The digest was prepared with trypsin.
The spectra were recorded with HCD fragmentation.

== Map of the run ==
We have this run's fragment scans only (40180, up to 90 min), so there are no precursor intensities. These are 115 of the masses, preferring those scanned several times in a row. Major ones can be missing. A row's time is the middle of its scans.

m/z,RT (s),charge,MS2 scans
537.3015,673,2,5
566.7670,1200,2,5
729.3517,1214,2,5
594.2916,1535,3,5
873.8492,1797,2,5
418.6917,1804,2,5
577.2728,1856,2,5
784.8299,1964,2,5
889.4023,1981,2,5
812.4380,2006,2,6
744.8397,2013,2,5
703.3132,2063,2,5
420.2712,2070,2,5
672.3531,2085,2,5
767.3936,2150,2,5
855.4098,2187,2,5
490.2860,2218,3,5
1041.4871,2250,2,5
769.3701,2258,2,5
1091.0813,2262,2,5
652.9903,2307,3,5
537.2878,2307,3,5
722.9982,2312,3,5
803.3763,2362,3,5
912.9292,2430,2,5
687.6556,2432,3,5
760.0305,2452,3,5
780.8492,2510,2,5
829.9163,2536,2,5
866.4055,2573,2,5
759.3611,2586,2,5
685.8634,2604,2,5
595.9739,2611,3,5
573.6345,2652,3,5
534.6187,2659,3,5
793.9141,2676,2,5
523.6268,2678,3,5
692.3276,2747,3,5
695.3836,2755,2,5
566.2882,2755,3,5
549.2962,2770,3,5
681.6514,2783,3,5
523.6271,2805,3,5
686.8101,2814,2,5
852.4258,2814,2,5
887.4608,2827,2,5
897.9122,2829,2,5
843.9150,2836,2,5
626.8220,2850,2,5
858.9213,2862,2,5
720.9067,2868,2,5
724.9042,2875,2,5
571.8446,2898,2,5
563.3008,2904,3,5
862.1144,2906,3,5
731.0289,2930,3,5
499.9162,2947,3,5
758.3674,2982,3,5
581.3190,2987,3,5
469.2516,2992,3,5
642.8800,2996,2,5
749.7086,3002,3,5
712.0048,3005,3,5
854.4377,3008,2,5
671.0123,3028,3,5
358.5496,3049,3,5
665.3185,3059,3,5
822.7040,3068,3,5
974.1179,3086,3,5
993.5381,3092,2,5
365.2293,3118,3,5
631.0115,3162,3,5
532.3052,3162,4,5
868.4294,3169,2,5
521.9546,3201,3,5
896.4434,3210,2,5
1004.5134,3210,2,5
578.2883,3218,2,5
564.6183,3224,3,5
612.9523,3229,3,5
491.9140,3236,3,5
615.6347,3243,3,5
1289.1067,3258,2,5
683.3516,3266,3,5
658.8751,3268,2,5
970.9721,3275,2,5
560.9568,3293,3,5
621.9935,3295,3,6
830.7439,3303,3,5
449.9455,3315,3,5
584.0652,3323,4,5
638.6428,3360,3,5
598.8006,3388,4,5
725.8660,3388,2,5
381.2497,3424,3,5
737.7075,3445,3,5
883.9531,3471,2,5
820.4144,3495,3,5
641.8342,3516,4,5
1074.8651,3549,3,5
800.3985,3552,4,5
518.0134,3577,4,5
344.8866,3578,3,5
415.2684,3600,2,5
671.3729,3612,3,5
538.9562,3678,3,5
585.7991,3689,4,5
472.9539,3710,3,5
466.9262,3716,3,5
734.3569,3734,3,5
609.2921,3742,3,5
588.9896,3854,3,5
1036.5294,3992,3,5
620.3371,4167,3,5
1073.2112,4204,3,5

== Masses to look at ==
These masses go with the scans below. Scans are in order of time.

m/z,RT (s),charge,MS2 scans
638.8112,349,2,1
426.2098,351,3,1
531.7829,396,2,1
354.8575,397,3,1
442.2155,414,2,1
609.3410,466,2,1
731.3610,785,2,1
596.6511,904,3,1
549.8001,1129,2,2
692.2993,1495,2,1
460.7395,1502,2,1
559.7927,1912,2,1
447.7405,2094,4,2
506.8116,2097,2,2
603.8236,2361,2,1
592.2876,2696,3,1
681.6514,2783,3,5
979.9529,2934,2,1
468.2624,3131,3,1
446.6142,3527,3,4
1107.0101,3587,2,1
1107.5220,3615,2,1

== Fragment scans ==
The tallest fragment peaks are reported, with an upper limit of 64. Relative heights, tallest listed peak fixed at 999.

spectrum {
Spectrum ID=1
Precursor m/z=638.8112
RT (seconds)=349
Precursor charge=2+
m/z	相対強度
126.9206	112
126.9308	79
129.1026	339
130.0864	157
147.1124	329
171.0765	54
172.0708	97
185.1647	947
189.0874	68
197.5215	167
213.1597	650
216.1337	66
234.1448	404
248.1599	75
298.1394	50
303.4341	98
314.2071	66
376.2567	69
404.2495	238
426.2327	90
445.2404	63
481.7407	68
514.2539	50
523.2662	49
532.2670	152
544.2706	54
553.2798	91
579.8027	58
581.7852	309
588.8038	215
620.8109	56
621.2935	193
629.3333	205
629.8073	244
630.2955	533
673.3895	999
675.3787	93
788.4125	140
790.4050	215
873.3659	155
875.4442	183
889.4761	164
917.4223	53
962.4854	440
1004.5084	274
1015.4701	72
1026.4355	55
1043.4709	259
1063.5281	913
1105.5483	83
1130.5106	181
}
Proposed peptide: NGTDVDRDGLSK [99%]
Annotated peaks:
129.10  y(1)-H2O
130.09  y(1)-NH3
147.11  y(1)
172.07  b(2)
216.13  y(2)-H2O
234.14  y(2)
404.25  y(4)
445.24  y(8)++
544.27  y(10)-H2O++
553.28  y(10)++
581.79  y(11)++
629.81  parent-H2O++
630.30  parent-NH3++
675.38  y(6)
790.41  y(7)
873.37  b(8)
889.48  y(8)
1004.51  y(9)
1026.44  b(10)-NH3
1043.47  b(10)
1105.55  y(10)
1130.51  b(11)
Probably co-isolated: VLTSSDPAEKTK, charge 2, m/z 638.34; its peaks: b(2) 213.16, y(2) 248.16, b(3) 314.21, y(3) 376.26, y(6) 673.39, y(7) 788.41, y(8) 875.44, y(9) 962.49, y(10) 1063.53

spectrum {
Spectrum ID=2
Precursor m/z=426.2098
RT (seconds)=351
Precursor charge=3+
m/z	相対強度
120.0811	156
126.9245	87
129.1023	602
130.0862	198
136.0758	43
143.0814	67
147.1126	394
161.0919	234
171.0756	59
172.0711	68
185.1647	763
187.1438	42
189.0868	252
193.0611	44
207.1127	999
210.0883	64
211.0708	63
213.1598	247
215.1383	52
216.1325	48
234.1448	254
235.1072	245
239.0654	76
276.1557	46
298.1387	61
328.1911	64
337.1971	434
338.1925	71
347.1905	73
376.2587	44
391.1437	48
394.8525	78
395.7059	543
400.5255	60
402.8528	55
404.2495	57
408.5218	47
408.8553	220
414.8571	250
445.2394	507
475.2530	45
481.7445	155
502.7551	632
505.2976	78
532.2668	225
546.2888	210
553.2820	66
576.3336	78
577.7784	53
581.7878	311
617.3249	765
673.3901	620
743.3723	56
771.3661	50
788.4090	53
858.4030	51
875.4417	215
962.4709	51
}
The same neutral mass as scan 1, in a different charge state and at about the same time. Recurring here: that scan's b(2), y(1), y(2), y(4), y(8)++, y(10)++ and y(11)++.
Proposed peptide: NGTDVDRDGLSK [99%]
Annotated peaks:
129.10  y(1)-H2O
130.09  y(1)-NH3
147.11  y(1)
172.07  b(2)
216.13  y(2)-H2O
234.14  y(2)
338.19  y(6)++
395.71  y(7)++
404.25  y(4)
445.24  y(8)++
502.76  y(9)++
553.28  y(10)++
581.79  y(11)++
Probably co-isolated: VLTSSDPAEKTK, charge 3, m/z 425.90; its peaks: b(2) 213.16, y(4) 505.30, y(5) 576.33, y(6) 673.39, y(7) 788.41, y(8) 875.44

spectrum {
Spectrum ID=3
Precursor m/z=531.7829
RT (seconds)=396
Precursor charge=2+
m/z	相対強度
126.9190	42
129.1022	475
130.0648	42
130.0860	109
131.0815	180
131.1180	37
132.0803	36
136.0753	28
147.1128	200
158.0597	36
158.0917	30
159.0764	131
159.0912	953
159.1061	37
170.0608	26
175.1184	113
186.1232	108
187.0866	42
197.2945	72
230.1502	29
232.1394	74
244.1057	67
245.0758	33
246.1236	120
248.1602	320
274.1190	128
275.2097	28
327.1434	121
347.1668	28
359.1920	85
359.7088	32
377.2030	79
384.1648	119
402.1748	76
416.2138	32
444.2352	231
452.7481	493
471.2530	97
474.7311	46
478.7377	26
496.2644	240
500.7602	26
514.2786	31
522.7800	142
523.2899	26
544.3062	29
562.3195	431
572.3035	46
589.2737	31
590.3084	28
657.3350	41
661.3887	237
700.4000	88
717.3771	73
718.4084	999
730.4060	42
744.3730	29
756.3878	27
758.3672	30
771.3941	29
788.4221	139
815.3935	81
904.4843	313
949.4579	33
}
Proposed peptide: ASWGVGKETK [99%]
Annotated peaks:
129.10  y(1)-H2O
130.09  y(1)-NH3
131.08  a(2)
147.11  y(1)
159.08  b(2)
159.09  imm. W
186.12  internal GK
230.15  y(2)-H2O
244.11  internal WG
246.12  internal SW-CO
248.16  y(2)
274.12  internal SW
327.14  b(3)-H2O
359.19  y(3)-H2O
359.71  y(7)++
377.20  y(3)
384.16  b(4)-H2O
402.17  b(4)
416.21  internal GKET
444.24  y(8)-NH3++
452.75  y(8)++
496.26  y(9)++
522.78  parent-H2O++
544.31  y(5)-H2O
562.32  y(5)
661.39  y(6)
700.40  y(7)-H2O
718.41  y(7)
904.48  y(8)

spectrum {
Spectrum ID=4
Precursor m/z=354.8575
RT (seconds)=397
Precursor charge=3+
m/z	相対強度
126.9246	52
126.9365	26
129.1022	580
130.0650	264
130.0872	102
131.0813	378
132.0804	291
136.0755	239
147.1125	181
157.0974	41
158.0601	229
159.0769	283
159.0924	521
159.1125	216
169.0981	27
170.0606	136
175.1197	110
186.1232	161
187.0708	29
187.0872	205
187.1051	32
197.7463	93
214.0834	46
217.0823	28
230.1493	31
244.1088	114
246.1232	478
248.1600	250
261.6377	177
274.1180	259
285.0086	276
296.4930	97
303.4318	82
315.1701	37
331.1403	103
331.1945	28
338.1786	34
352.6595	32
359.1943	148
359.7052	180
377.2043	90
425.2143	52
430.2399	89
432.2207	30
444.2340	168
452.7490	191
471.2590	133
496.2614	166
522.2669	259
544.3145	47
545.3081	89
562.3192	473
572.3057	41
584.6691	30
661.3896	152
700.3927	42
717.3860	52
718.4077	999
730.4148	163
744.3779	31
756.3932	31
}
Same neutral mass as scan 3, at another charge and at about the same time. Recurring here: that scan's y(2), y(3), y(5), y(6), y(7), y(7)++, y(8)++ and y(9)++.
Proposed peptide: ASWGVGKETK [99%]
Annotated peaks:
129.10  y(1)-H2O
130.09  y(1)-NH3
131.08  a(2)
147.11  y(1)
157.10  internal GV
159.08  b(2)
159.09  imm. W
186.12  internal GK
230.15  y(2)-H2O
244.11  internal WG
246.12  internal SW-CO
248.16  y(2)
274.12  internal SW
331.14  internal SWG
331.19  y(6)++
359.19  y(3)-H2O
359.71  y(7)++
377.20  y(3)
444.23  y(8)-NH3++
452.75  y(8)++
496.26  y(9)++
544.31  y(5)-H2O
562.32  y(5)
661.39  y(6)
700.39  y(7)-H2O
718.41  y(7)

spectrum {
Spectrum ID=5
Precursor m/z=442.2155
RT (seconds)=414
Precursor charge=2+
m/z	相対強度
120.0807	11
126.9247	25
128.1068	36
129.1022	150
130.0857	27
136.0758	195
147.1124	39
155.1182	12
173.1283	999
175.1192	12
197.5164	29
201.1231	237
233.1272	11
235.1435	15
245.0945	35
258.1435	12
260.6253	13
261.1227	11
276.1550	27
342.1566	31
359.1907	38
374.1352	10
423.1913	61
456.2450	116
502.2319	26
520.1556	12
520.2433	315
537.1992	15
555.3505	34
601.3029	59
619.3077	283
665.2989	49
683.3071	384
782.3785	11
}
Proposed peptide: TVYPM[+15.9949]EK [99%]
Annotated peaks:
129.10  y(1)-H2O
130.09  y(1)-NH3
136.08  imm. Y
147.11  y(1)
173.13  a(2)
201.12  b(2)
233.13  internal YP-CO
245.09  internal PM[+15.9949]
258.14  y(2)-H2O
260.63  y(4)++
261.12  internal YP
276.16  y(2)
342.16  y(5)++
359.19  y(3)-CH4SO
374.14  internal PM[+15.9949]E
423.19  y(3)
456.25  y(4)-CH4SO
502.23  y(4)-H2O
520.24  y(4)
537.20  internal YPM[+15.9949]E
619.31  y(5)-CH4SO
665.30  y(5)-H2O
683.31  y(5)
782.38  y(6)

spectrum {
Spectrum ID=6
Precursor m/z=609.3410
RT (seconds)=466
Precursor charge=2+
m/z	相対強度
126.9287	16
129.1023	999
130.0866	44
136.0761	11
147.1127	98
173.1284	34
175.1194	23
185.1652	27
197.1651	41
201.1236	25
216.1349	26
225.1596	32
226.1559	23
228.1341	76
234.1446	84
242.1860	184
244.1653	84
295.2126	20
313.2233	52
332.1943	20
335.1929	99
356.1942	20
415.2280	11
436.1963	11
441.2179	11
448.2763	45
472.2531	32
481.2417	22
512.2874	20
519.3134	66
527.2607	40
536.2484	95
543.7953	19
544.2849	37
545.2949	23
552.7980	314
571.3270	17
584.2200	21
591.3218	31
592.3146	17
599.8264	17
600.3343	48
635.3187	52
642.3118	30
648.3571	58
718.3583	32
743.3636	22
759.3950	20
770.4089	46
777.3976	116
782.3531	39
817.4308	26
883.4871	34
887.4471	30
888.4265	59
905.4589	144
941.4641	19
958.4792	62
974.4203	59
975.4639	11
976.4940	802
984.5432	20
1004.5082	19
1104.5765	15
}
Proposed peptide: LKAQEEALTSK [99%]
Annotated peaks:
129.10  y(1)-H2O
130.09  y(1)-NH3
147.11  y(1)
216.13  y(2)-H2O
225.16  b(2)-NH3
234.14  y(2)
242.19  b(2)
295.21  b(3)-H2O
313.22  b(3)
335.19  y(3)
448.28  y(4)
519.31  y(5)
543.80  y(10)-H2O++
544.28  y(10)-NH3++
552.80  y(10)++
600.33  parent-H2O++
648.36  y(6)
759.40  y(7)-H2O
770.41  b(7)
777.40  y(7)
883.49  b(8)
887.45  y(8)-H2O
888.43  y(8)-NH3
905.46  y(8)
958.48  y(9)-H2O
976.49  y(9)
984.54  b(9)

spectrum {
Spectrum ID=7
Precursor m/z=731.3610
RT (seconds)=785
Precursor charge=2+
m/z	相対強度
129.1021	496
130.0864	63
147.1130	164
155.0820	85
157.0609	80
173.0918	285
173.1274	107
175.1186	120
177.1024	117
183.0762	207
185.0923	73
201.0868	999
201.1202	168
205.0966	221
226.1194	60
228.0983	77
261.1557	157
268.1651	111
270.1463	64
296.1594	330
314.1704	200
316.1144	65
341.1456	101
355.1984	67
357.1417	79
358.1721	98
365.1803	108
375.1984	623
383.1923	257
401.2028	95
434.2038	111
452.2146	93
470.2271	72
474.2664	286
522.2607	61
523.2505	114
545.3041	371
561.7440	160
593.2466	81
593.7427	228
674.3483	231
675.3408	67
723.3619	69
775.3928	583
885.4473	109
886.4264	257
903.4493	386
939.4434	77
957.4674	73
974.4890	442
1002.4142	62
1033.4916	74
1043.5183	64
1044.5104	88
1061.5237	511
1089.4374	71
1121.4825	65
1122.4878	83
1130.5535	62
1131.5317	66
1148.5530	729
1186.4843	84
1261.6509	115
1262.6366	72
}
Proposed peptide: EALSSAQTEAVNNK [99%]
Annotated peaks:
129.10  y(1)-H2O
130.09  y(1)-NH3
147.11  y(1)
173.09  a(2)
183.08  b(2)-H2O
201.09  b(2)
261.16  y(2)
296.16  b(3)-H2O
314.17  b(3)
358.17  y(3)-NH3
375.20  y(3)
383.19  b(4)-H2O
401.20  b(4)
470.23  b(5)-H2O
474.27  y(4)
522.26  y(10)-H2O++
545.30  y(5)
674.35  y(6)
775.39  y(7)
885.45  y(8)-H2O
886.43  y(8)-NH3
903.45  y(8)
957.47  y(9)-NH3
974.49  y(9)
1043.52  y(10)-H2O
1061.52  y(10)
1131.53  y(11)-NH3
1148.55  y(11)

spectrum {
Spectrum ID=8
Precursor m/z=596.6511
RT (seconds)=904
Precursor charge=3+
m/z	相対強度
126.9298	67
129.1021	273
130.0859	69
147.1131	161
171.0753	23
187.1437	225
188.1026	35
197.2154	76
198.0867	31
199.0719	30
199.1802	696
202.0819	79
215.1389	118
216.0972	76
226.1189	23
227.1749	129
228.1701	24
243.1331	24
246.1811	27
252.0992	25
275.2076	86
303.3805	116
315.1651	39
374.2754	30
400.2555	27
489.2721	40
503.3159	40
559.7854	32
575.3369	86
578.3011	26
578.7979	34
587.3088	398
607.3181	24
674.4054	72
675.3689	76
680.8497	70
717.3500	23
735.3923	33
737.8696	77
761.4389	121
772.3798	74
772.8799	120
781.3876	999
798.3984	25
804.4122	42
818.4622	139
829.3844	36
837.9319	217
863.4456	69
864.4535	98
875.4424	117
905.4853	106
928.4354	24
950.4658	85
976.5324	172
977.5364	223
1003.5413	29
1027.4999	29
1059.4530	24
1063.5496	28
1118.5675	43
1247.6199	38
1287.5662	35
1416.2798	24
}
Proposed peptide: IISNLEDKAEGDEVKK [99%]
Annotated peaks:
129.10  y(1)-H2O
130.09  y(1)-NH3
147.11  y(1)
199.18  a(2)
202.08  internal SN
215.14  internal LE-CO
227.17  b(2)
228.17  internal VK
243.13  internal LE
275.21  y(2)
315.17  internal ISN
374.28  y(3)
503.32  y(4)
559.79  y(10)++
675.37  y(6)
680.85  y(12)++
737.87  y(13)++
772.38  y(14)-H2O++
772.88  y(14)-NH3++
781.39  y(14)++
804.41  y(7)
837.93  y(15)++
875.44  y(8)
1003.54  y(9)
1118.57  y(10)
1247.62  y(11)

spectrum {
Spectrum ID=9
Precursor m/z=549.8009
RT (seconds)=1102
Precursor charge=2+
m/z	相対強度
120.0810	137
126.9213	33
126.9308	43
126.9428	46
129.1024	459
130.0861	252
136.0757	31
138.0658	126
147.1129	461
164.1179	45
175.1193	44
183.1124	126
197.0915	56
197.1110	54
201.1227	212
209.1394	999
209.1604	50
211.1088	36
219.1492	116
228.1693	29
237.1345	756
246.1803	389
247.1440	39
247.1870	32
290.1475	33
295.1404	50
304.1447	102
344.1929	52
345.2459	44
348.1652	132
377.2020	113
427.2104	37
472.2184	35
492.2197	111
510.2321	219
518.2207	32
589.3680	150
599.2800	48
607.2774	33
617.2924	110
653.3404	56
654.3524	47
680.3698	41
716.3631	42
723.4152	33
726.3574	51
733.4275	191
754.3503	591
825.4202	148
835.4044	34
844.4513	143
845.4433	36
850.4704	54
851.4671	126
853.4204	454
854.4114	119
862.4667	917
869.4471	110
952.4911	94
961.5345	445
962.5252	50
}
Proposed peptide: HVEGSPFVVK [99%]
Annotated peaks:
120.08  imm. F
129.10  y(1)-H2O
130.09  y(1)-NH3
147.11  y(1)
209.14  a(2)
219.15  internal FV-CO
228.17  y(2)-H2O
237.13  b(2)
246.18  y(2)
247.14  internal FV
295.14  b(6)-H2O++
304.14  b(6)++
345.25  y(3)
348.17  b(3)-H2O
427.21  b(8)++
492.22  b(5)-H2O
510.23  b(5)
589.37  y(5)
607.28  b(6)
726.36  a(7)
733.43  y(7)
754.35  b(7)
825.42  a(8)
835.40  b(8)-H2O
844.45  y(8)-H2O
845.44  y(8)-NH3
853.42  b(8)
862.47  y(8)
952.49  b(9)
961.53  y(9)

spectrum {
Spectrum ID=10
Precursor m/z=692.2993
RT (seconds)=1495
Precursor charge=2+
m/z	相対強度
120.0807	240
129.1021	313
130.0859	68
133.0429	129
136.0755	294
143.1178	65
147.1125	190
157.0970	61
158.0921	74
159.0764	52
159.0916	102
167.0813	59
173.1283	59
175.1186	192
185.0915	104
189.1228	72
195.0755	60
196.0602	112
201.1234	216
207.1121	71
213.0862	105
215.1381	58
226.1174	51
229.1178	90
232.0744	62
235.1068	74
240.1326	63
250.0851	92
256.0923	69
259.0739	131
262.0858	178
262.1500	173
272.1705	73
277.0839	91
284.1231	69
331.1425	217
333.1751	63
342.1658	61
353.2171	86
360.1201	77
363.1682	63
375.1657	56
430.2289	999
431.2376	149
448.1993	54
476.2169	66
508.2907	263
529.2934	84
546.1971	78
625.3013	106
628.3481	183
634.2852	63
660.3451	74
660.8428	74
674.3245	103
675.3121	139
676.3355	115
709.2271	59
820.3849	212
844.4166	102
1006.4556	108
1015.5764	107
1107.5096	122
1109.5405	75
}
Proposed peptide: EM[+15.9949]TWM[+31.9898]QVPGEK [90%]
Annotated peaks:
129.10  y(1)-H2O
130.09  y(1)-NH3
147.11  y(1)
159.09  imm. W
213.09  b(2)-CH4SO
259.07  b(2)-H2O
277.08  b(2)
284.12  internal PGE
333.18  y(3)
360.12  b(3)-H2O
430.23  y(4)
529.29  y(5)
546.20  b(4)-H2O
709.23  b(5)-H2O
820.38  y(7)
1006.46  y(8)
1107.51  y(9)

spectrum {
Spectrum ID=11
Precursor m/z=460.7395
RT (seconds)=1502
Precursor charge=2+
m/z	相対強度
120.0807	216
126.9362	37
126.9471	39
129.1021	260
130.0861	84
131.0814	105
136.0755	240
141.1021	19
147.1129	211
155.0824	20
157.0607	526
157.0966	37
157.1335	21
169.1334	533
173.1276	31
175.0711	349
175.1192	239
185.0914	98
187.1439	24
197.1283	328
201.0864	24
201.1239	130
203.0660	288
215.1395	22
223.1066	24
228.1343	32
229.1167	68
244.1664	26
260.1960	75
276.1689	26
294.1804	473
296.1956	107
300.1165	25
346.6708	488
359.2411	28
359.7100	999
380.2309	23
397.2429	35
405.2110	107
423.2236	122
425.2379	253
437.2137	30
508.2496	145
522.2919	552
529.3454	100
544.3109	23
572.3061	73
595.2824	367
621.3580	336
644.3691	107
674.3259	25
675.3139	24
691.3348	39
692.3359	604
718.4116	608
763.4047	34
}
Proposed peptide: SDPVVEFK [99%]
Annotated peaks:
120.08  imm. F
129.10  y(1)-H2O
130.09  y(1)-NH3
147.11  y(1)
169.13  internal PV-CO
175.07  a(2)
197.13  internal PV
201.12  internal VE-CO
203.07  b(2)
229.12  internal VE
276.17  y(2)-H2O
294.18  y(2)
296.20  internal PVV
300.12  b(3)
359.71  y(6)++
405.21  y(3)-H2O
423.22  y(3)
425.24  internal PVVE
522.29  y(4)
572.31  internal PVVEF
621.36  y(5)
718.41  y(6)

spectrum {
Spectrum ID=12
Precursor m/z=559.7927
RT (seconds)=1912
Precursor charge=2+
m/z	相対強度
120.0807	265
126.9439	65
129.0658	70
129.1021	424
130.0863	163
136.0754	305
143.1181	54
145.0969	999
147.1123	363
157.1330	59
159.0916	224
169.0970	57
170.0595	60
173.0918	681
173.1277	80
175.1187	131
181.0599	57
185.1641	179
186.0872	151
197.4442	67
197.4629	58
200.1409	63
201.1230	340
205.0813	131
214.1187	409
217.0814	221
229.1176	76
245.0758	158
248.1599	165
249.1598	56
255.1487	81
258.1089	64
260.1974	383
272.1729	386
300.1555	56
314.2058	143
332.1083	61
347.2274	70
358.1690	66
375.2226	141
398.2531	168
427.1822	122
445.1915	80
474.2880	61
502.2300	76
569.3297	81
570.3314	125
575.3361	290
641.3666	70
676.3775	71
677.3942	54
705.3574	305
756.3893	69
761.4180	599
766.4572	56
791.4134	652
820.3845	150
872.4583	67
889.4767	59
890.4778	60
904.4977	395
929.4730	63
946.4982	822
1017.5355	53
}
Proposed peptide: TAGQWTVDLK [90%]
Annotated peaks:
129.07  internal AG
129.10  y(1)-H2O
130.09  y(1)-NH3
145.10  a(2)
147.11  y(1)
159.09  imm. W
173.09  b(2)
173.13  internal TV-CO
186.09  internal GQ
201.12  internal TV
229.12  internal DL
260.20  y(2)
358.17  b(4)
375.22  y(3)
474.29  y(4)
502.23  internal WTVD
575.34  y(5)
761.42  y(6)
872.46  y(7)-NH3
889.48  y(7)
890.48  y(7) isotope
929.47  y(8)-NH3
946.50  y(8)
1017.54  y(9)

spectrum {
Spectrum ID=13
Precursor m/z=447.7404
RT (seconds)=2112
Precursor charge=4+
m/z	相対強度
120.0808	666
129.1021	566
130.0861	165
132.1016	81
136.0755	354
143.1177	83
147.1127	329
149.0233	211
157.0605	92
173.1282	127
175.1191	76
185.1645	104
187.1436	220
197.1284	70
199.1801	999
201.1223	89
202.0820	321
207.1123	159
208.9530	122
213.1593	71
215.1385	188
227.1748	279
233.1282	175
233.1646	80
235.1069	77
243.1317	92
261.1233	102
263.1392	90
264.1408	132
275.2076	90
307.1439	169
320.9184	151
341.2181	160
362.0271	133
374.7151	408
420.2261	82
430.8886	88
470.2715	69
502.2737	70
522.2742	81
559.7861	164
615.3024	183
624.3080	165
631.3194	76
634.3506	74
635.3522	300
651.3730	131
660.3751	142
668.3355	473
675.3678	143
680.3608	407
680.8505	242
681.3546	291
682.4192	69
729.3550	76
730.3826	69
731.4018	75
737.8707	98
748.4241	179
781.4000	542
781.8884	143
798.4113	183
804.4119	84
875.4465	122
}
Same neutral mass as scan 8, at another charge, but 20 min later. Shared peaks include that scan's y(1), y(2), y(6), y(7), y(8), y(10)++, y(12)++ and y(13)++.
Proposed peptide: IISNLEDKAEGDEVKK [99%]
Annotated peaks:
129.10  y(1)-H2O
130.09  y(1)-NH3
147.11  y(1)
199.18  a(2)
227.17  b(2)
275.21  y(2)
502.27  y(9)++
559.79  y(10)++
615.30  y(11)-H2O++
624.31  y(11)++
675.37  y(6)
680.85  y(12)++
681.35  y(12)++ isotope
729.36  y(13)-NH3++
737.87  y(13)++
804.41  y(7)
875.45  y(8)

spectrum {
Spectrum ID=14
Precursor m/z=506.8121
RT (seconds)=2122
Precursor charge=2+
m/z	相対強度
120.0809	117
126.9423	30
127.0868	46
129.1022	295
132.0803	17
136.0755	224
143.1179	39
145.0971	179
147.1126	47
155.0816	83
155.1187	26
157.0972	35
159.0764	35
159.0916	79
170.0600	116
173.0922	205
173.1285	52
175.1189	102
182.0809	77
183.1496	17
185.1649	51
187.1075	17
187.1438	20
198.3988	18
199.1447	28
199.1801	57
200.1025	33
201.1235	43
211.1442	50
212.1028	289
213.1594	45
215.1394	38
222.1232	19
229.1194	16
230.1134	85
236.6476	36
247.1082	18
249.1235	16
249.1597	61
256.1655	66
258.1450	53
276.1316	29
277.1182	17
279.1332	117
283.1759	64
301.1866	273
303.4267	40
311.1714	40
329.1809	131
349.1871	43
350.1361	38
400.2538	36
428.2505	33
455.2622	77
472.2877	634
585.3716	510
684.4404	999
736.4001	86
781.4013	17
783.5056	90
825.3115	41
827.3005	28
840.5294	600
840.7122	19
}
Proposed peptide: ATGVVLPLSR [99%]
Annotated peaks:
129.10  internal GV-CO
145.10  a(2)
155.08  b(2)-H2O
157.10  internal GV
159.08  internal TG
173.09  b(2)
173.13  internal LS-CO
175.12  y(1)
183.15  internal LP-CO
185.16  internal VL-CO
199.14  internal VV
201.12  internal LS
211.14  internal LP
212.10  b(3)-H2O
213.16  internal VL
230.11  b(3)
256.17  internal GVV
258.15  internal TGV
301.19  a(4)
311.17  b(4)-H2O
329.18  b(4)
400.25  a(5)
428.25  b(5)
455.26  y(4)-NH3
472.29  y(4)
585.37  y(5)
684.44  y(6)
783.51  y(7)
840.53  y(8)

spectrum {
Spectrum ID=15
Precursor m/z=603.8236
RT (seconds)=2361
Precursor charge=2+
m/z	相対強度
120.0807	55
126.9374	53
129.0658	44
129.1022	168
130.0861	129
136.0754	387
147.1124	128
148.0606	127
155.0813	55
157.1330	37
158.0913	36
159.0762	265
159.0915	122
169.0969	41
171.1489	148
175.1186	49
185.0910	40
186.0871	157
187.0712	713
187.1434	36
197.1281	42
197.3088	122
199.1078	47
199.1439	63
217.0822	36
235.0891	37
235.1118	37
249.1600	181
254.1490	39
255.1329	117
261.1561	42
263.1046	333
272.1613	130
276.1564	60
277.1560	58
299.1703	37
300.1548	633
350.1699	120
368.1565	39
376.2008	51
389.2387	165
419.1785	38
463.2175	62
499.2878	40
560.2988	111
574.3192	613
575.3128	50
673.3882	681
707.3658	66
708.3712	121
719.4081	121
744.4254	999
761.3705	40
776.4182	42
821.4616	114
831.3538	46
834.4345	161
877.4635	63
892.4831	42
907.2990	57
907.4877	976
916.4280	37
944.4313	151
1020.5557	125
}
Proposed peptide: DALYAVGQLEK [99%]
Annotated peaks:
129.10  y(1)-H2O
130.09  y(1)-NH3
136.08  imm. Y
147.11  y(1)
158.09  internal GQ-CO
159.08  a(2)
186.09  internal GQ
187.07  b(2)
249.16  internal LY-CO
272.16  a(3)
276.16  y(2)
277.16  internal LY
299.17  internal GQL
300.15  b(3)
389.24  y(3)
463.22  b(4)
499.29  y(4)-H2O
574.32  y(5)
673.39  y(6)
744.43  y(7)
907.49  y(8)

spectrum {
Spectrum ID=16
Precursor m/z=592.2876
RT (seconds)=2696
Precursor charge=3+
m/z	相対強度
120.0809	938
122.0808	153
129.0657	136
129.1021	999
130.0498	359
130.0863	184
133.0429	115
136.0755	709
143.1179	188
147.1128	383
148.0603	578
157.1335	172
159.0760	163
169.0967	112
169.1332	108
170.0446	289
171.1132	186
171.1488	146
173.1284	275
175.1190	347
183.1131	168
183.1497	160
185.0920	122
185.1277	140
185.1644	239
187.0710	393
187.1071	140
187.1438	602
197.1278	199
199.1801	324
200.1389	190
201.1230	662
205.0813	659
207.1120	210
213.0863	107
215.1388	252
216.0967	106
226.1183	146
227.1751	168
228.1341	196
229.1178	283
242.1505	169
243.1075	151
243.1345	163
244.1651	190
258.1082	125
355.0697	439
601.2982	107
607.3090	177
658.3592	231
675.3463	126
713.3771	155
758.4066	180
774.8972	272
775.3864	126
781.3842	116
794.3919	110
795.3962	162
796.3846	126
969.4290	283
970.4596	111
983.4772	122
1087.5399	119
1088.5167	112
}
Proposed peptide: no confident match

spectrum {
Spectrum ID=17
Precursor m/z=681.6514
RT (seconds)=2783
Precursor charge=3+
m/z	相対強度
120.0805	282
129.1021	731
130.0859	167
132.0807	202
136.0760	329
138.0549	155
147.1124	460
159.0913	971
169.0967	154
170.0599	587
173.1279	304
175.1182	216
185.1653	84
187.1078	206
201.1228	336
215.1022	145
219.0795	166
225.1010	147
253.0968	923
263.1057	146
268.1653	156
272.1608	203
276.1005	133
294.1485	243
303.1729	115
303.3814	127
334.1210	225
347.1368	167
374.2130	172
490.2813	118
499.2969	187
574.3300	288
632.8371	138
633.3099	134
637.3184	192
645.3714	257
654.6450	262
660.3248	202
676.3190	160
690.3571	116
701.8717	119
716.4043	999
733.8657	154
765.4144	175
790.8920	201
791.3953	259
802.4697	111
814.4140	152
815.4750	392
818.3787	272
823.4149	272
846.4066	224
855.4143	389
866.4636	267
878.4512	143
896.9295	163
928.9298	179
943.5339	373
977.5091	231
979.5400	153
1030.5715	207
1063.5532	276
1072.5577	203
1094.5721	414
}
Proposed peptide: WM[+15.9949]ENSDAVDLTKETLM[+15.9949]K [99%]
Annotated peaks:
129.10  y(1)-H2O
130.09  y(1)-NH3
147.11  y(1)
159.09  imm. W
294.15  y(2)
334.12  b(2)
490.28  y(8)++
632.84  y(11)++
637.32  y(5)
690.36  y(12)++
701.87  y(13)-CH4SO++
733.87  y(13)++
765.41  y(6)
790.89  y(14)++
791.40  y(14)++ isotope
802.47  y(7)-CH4SO
823.41  y(15)-CH4SO++
846.41  y(15)-H2O++
855.41  y(15)++
866.46  y(7)
896.93  y(16)-CH4SO++
928.93  y(16)++
979.54  y(8)
1030.57  y(9)-CH4SO
1094.57  y(9)

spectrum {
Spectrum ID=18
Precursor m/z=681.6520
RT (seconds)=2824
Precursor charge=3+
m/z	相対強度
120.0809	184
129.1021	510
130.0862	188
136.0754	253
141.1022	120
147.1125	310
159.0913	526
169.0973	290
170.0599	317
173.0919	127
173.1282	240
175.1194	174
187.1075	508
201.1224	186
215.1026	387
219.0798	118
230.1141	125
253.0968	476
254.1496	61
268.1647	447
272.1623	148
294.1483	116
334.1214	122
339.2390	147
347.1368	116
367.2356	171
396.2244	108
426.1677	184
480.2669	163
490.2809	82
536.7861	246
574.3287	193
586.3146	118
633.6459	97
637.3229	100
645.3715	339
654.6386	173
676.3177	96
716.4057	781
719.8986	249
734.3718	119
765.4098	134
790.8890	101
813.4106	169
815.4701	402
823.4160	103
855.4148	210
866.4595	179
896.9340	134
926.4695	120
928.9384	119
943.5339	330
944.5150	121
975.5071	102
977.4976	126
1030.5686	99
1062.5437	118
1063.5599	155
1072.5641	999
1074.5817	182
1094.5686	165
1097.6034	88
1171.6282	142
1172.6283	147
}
The same precursor as scan 17. Recurring here: scan 17's y(5), y(6), y(7), y(8)++, y(9), y(14)++, y(15)++ and y(16)++.
Proposed peptide: WM[+15.9949]ENSDAVDLTKETLM[+15.9949]K [99%]
Annotated peaks:
129.10  y(1)-H2O
130.09  y(1)-NH3
147.11  y(1)
159.09  imm. W
294.15  y(2)
334.12  b(2)
490.28  y(8)++
637.32  y(5)
765.41  y(6)
790.89  y(14)++
823.42  y(15)-CH4SO++
855.41  y(15)++
866.46  y(7)
896.93  y(16)-CH4SO++
928.94  y(16)++
1030.57  y(9)-CH4SO
1094.57  y(9)
Probably co-isolated: DVVEKNQVATAGAPAVVPSGDKIGEAAK, charge 4, m/z 681.12; its peaks: b(2) 215.10, b(7) 813.41, y(10) 975.51, y(11) 1072.56, y(12) 1171.63

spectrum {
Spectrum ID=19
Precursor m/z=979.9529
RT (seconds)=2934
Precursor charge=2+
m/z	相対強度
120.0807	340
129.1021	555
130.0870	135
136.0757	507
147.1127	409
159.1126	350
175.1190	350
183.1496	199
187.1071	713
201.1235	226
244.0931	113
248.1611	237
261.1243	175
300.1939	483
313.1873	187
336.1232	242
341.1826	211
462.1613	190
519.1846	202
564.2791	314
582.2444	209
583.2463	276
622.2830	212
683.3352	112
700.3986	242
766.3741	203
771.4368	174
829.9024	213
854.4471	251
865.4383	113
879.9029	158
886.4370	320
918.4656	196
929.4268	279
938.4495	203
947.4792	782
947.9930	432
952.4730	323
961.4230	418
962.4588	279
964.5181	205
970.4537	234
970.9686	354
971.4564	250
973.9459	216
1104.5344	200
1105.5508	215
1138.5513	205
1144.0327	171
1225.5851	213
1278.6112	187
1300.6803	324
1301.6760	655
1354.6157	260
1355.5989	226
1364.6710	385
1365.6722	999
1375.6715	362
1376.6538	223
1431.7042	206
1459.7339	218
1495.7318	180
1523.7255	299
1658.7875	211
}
Proposed peptide: AANEAFESWSVTTPEYR picked at isotope +1 [95%]
Annotated peaks:
120.08  imm. F
136.08  imm. Y
175.12  y(1)
564.28  y(4)
766.37  y(6)
865.44  y(7)
952.47  y(8)
970.45  parent-H2O++
1138.55  y(9)
1225.59  y(10)
1354.62  y(11)

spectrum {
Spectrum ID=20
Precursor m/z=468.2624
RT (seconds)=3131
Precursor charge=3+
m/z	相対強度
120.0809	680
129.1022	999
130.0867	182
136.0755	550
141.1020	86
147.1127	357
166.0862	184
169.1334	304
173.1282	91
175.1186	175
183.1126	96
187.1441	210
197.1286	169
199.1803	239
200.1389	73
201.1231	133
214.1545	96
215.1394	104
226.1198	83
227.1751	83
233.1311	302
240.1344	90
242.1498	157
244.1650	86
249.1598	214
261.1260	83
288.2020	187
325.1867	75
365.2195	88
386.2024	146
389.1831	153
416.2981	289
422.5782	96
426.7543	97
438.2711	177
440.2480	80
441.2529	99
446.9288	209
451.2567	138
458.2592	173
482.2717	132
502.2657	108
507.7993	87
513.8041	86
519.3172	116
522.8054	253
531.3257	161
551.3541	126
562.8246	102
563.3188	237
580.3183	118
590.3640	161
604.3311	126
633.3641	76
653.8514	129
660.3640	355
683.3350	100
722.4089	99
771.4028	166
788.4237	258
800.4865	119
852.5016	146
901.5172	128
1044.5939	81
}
Proposed peptide: M[+15.9949]LQLLQEDLRK [99%]
Annotated peaks:
129.10  y(1)-H2O
130.09  y(1)-NH3
147.11  y(1)
197.13  b(2)-CH4SO
200.14  y(3)-NH3++
233.13  a(2)
261.13  b(2)
325.19  b(3)-CH4SO
386.20  y(6)-NH3++
389.18  b(3)
416.30  y(3)
438.27  b(4)-CH4SO
446.93  parent-CH4SO+++
451.26  y(7)++
502.27  b(4)
507.80  y(8)++
531.33  y(4)
551.35  b(5)-CH4SO
562.82  y(9)-H2O++
563.32  y(9)-NH3++
660.36  y(5)
771.40  y(6)-NH3
788.42  y(6)
901.52  y(7)

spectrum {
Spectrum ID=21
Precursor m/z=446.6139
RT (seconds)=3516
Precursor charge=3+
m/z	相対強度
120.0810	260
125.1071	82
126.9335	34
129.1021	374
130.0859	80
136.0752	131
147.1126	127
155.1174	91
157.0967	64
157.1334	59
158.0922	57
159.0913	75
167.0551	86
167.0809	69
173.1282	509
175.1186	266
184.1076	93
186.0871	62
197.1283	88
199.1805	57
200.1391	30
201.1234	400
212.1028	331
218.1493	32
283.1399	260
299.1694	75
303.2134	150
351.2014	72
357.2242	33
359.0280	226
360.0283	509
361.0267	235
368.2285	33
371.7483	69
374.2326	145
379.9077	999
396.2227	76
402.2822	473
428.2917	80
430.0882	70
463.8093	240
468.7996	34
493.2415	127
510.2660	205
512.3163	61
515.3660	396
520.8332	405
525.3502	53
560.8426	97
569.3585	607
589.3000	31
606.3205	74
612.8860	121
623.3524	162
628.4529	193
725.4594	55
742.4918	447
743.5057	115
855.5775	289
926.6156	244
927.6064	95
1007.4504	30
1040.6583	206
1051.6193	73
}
Proposed peptide: LSPNALNIIVKR [99%]
Annotated peaks:
158.09  y(1)-NH3
173.13  a(2)
175.12  y(1)
184.11  internal PN-CO
186.09  internal NA
201.12  b(2)
212.10  internal PN
283.14  internal PNA
299.17  internal NAL
303.21  y(2)
371.75  y(6)++
379.91  y(10)+++
396.22  internal PNAL
402.28  y(3)
428.29  y(7)++
463.81  y(8)++
510.27  internal PNALN
512.32  y(9)-NH3++
515.37  y(4)
520.83  y(9)++
560.84  y(10)-NH3++
569.36  y(10)++
623.35  internal PNALNI
628.45  y(5)
725.46  y(6)-NH3
742.49  y(6)
855.58  y(7)
926.62  y(8)
1040.66  y(9)

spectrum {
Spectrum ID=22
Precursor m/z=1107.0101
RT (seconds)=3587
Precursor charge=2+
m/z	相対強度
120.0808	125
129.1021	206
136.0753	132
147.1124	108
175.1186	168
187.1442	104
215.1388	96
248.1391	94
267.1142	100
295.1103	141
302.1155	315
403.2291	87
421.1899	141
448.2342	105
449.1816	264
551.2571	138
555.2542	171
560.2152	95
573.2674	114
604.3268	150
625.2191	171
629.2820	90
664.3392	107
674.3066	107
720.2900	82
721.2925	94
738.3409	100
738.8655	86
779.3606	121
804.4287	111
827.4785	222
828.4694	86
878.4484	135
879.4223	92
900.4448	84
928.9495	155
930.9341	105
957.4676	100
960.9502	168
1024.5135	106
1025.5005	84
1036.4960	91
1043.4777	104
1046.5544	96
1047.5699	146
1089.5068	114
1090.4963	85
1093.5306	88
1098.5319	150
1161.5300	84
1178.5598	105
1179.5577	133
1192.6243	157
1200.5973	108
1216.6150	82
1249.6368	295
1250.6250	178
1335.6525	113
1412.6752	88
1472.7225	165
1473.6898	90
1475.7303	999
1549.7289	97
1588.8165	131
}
Proposed peptide: M[+15.9949]FNTDLPEGPAGYTVGVLC[+57.0215]R [90%]
Annotated peaks:
120.08  imm. F
136.08  imm. Y
175.12  y(1)
267.11  a(2)
295.11  b(2)
448.23  y(3)
604.33  y(5)
625.22  b(5)
721.29  b(6)-NH3
804.43  y(7)
1024.51  y(9)
1192.62  y(11)
1249.64  y(12)
1475.73  y(14)
1588.82  y(15)

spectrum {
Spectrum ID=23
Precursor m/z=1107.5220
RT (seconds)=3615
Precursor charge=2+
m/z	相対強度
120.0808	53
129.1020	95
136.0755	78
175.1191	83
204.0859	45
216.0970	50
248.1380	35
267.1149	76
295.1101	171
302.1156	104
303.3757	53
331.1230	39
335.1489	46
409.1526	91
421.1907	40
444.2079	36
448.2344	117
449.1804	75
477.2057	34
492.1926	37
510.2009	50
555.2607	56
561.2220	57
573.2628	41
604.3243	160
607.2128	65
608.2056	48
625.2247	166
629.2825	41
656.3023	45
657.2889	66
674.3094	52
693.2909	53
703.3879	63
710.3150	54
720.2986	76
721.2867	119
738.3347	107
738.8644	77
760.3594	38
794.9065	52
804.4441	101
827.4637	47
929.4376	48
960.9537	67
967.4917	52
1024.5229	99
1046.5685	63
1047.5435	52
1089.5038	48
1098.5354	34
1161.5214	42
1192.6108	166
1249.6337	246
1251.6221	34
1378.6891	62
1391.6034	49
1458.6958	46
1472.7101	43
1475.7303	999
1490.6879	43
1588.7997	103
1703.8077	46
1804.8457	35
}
Proposed peptide: M[+15.9949]FNTDLPEGPAGYTVGVLC[+57.0215]R picked at isotope +1 [99%]
Annotated peaks:
120.08  imm. F
136.08  imm. Y
175.12  y(1)
216.10  internal NT
267.11  a(2)
295.11  b(2)
331.12  internal NTD
335.15  y(2)
409.15  b(3)
444.21  internal NTDL
448.23  y(3)
492.19  b(4)-H2O
510.20  b(4)
604.32  y(5)
607.21  b(5)-H2O
608.21  b(5)-NH3
625.22  b(5)
674.31  b(6)-CH4SO
703.39  y(6)
720.30  b(6)-H2O
721.29  b(6)-NH3
794.91  y(15)++
804.44  y(7)
967.49  y(8)
1024.52  y(9)
1192.61  y(11)
1249.63  y(12)
1378.69  y(13)
1391.60  b(13)-H2O
1458.70  y(14)-NH3
1475.73  y(14)
1588.80  y(15)

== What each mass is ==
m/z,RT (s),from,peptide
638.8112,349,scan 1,NGTDVDRDGLSK
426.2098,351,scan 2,NGTDVDRDGLSK
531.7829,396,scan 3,ASWGVGKETK
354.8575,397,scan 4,ASWGVGKETK
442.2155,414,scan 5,TVYPM[+15.9949]EK
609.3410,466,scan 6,LKAQEEALTSK
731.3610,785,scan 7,EALSSAQTEAVNNK
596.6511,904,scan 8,IISNLEDKAEGDEVKK
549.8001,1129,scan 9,HVEGSPFVVK
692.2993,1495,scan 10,EM[+15.9949]TWM[+31.9898]QVPGEK
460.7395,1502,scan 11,SDPVVEFK
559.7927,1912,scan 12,TAGQWTVDLK
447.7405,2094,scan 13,IISNLEDKAEGDEVKK
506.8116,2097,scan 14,ATGVVLPLSR
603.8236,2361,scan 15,DALYAVGQLEK
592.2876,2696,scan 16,no label
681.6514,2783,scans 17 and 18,WM[+15.9949]ENSDAVDLTKETLM[+15.9949]K
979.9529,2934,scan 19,AANEAFESWSVTTPEYR picked at isotope +1
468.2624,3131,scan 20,M[+15.9949]LQLLQEDLRK
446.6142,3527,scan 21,LSPNALNIIVKR
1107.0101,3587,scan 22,M[+15.9949]FNTDLPEGPAGYTVGVLC[+57.0215]R
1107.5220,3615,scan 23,M[+15.9949]FNTDLPEGPAGYTVGVLC[+57.0215]R picked at isotope +1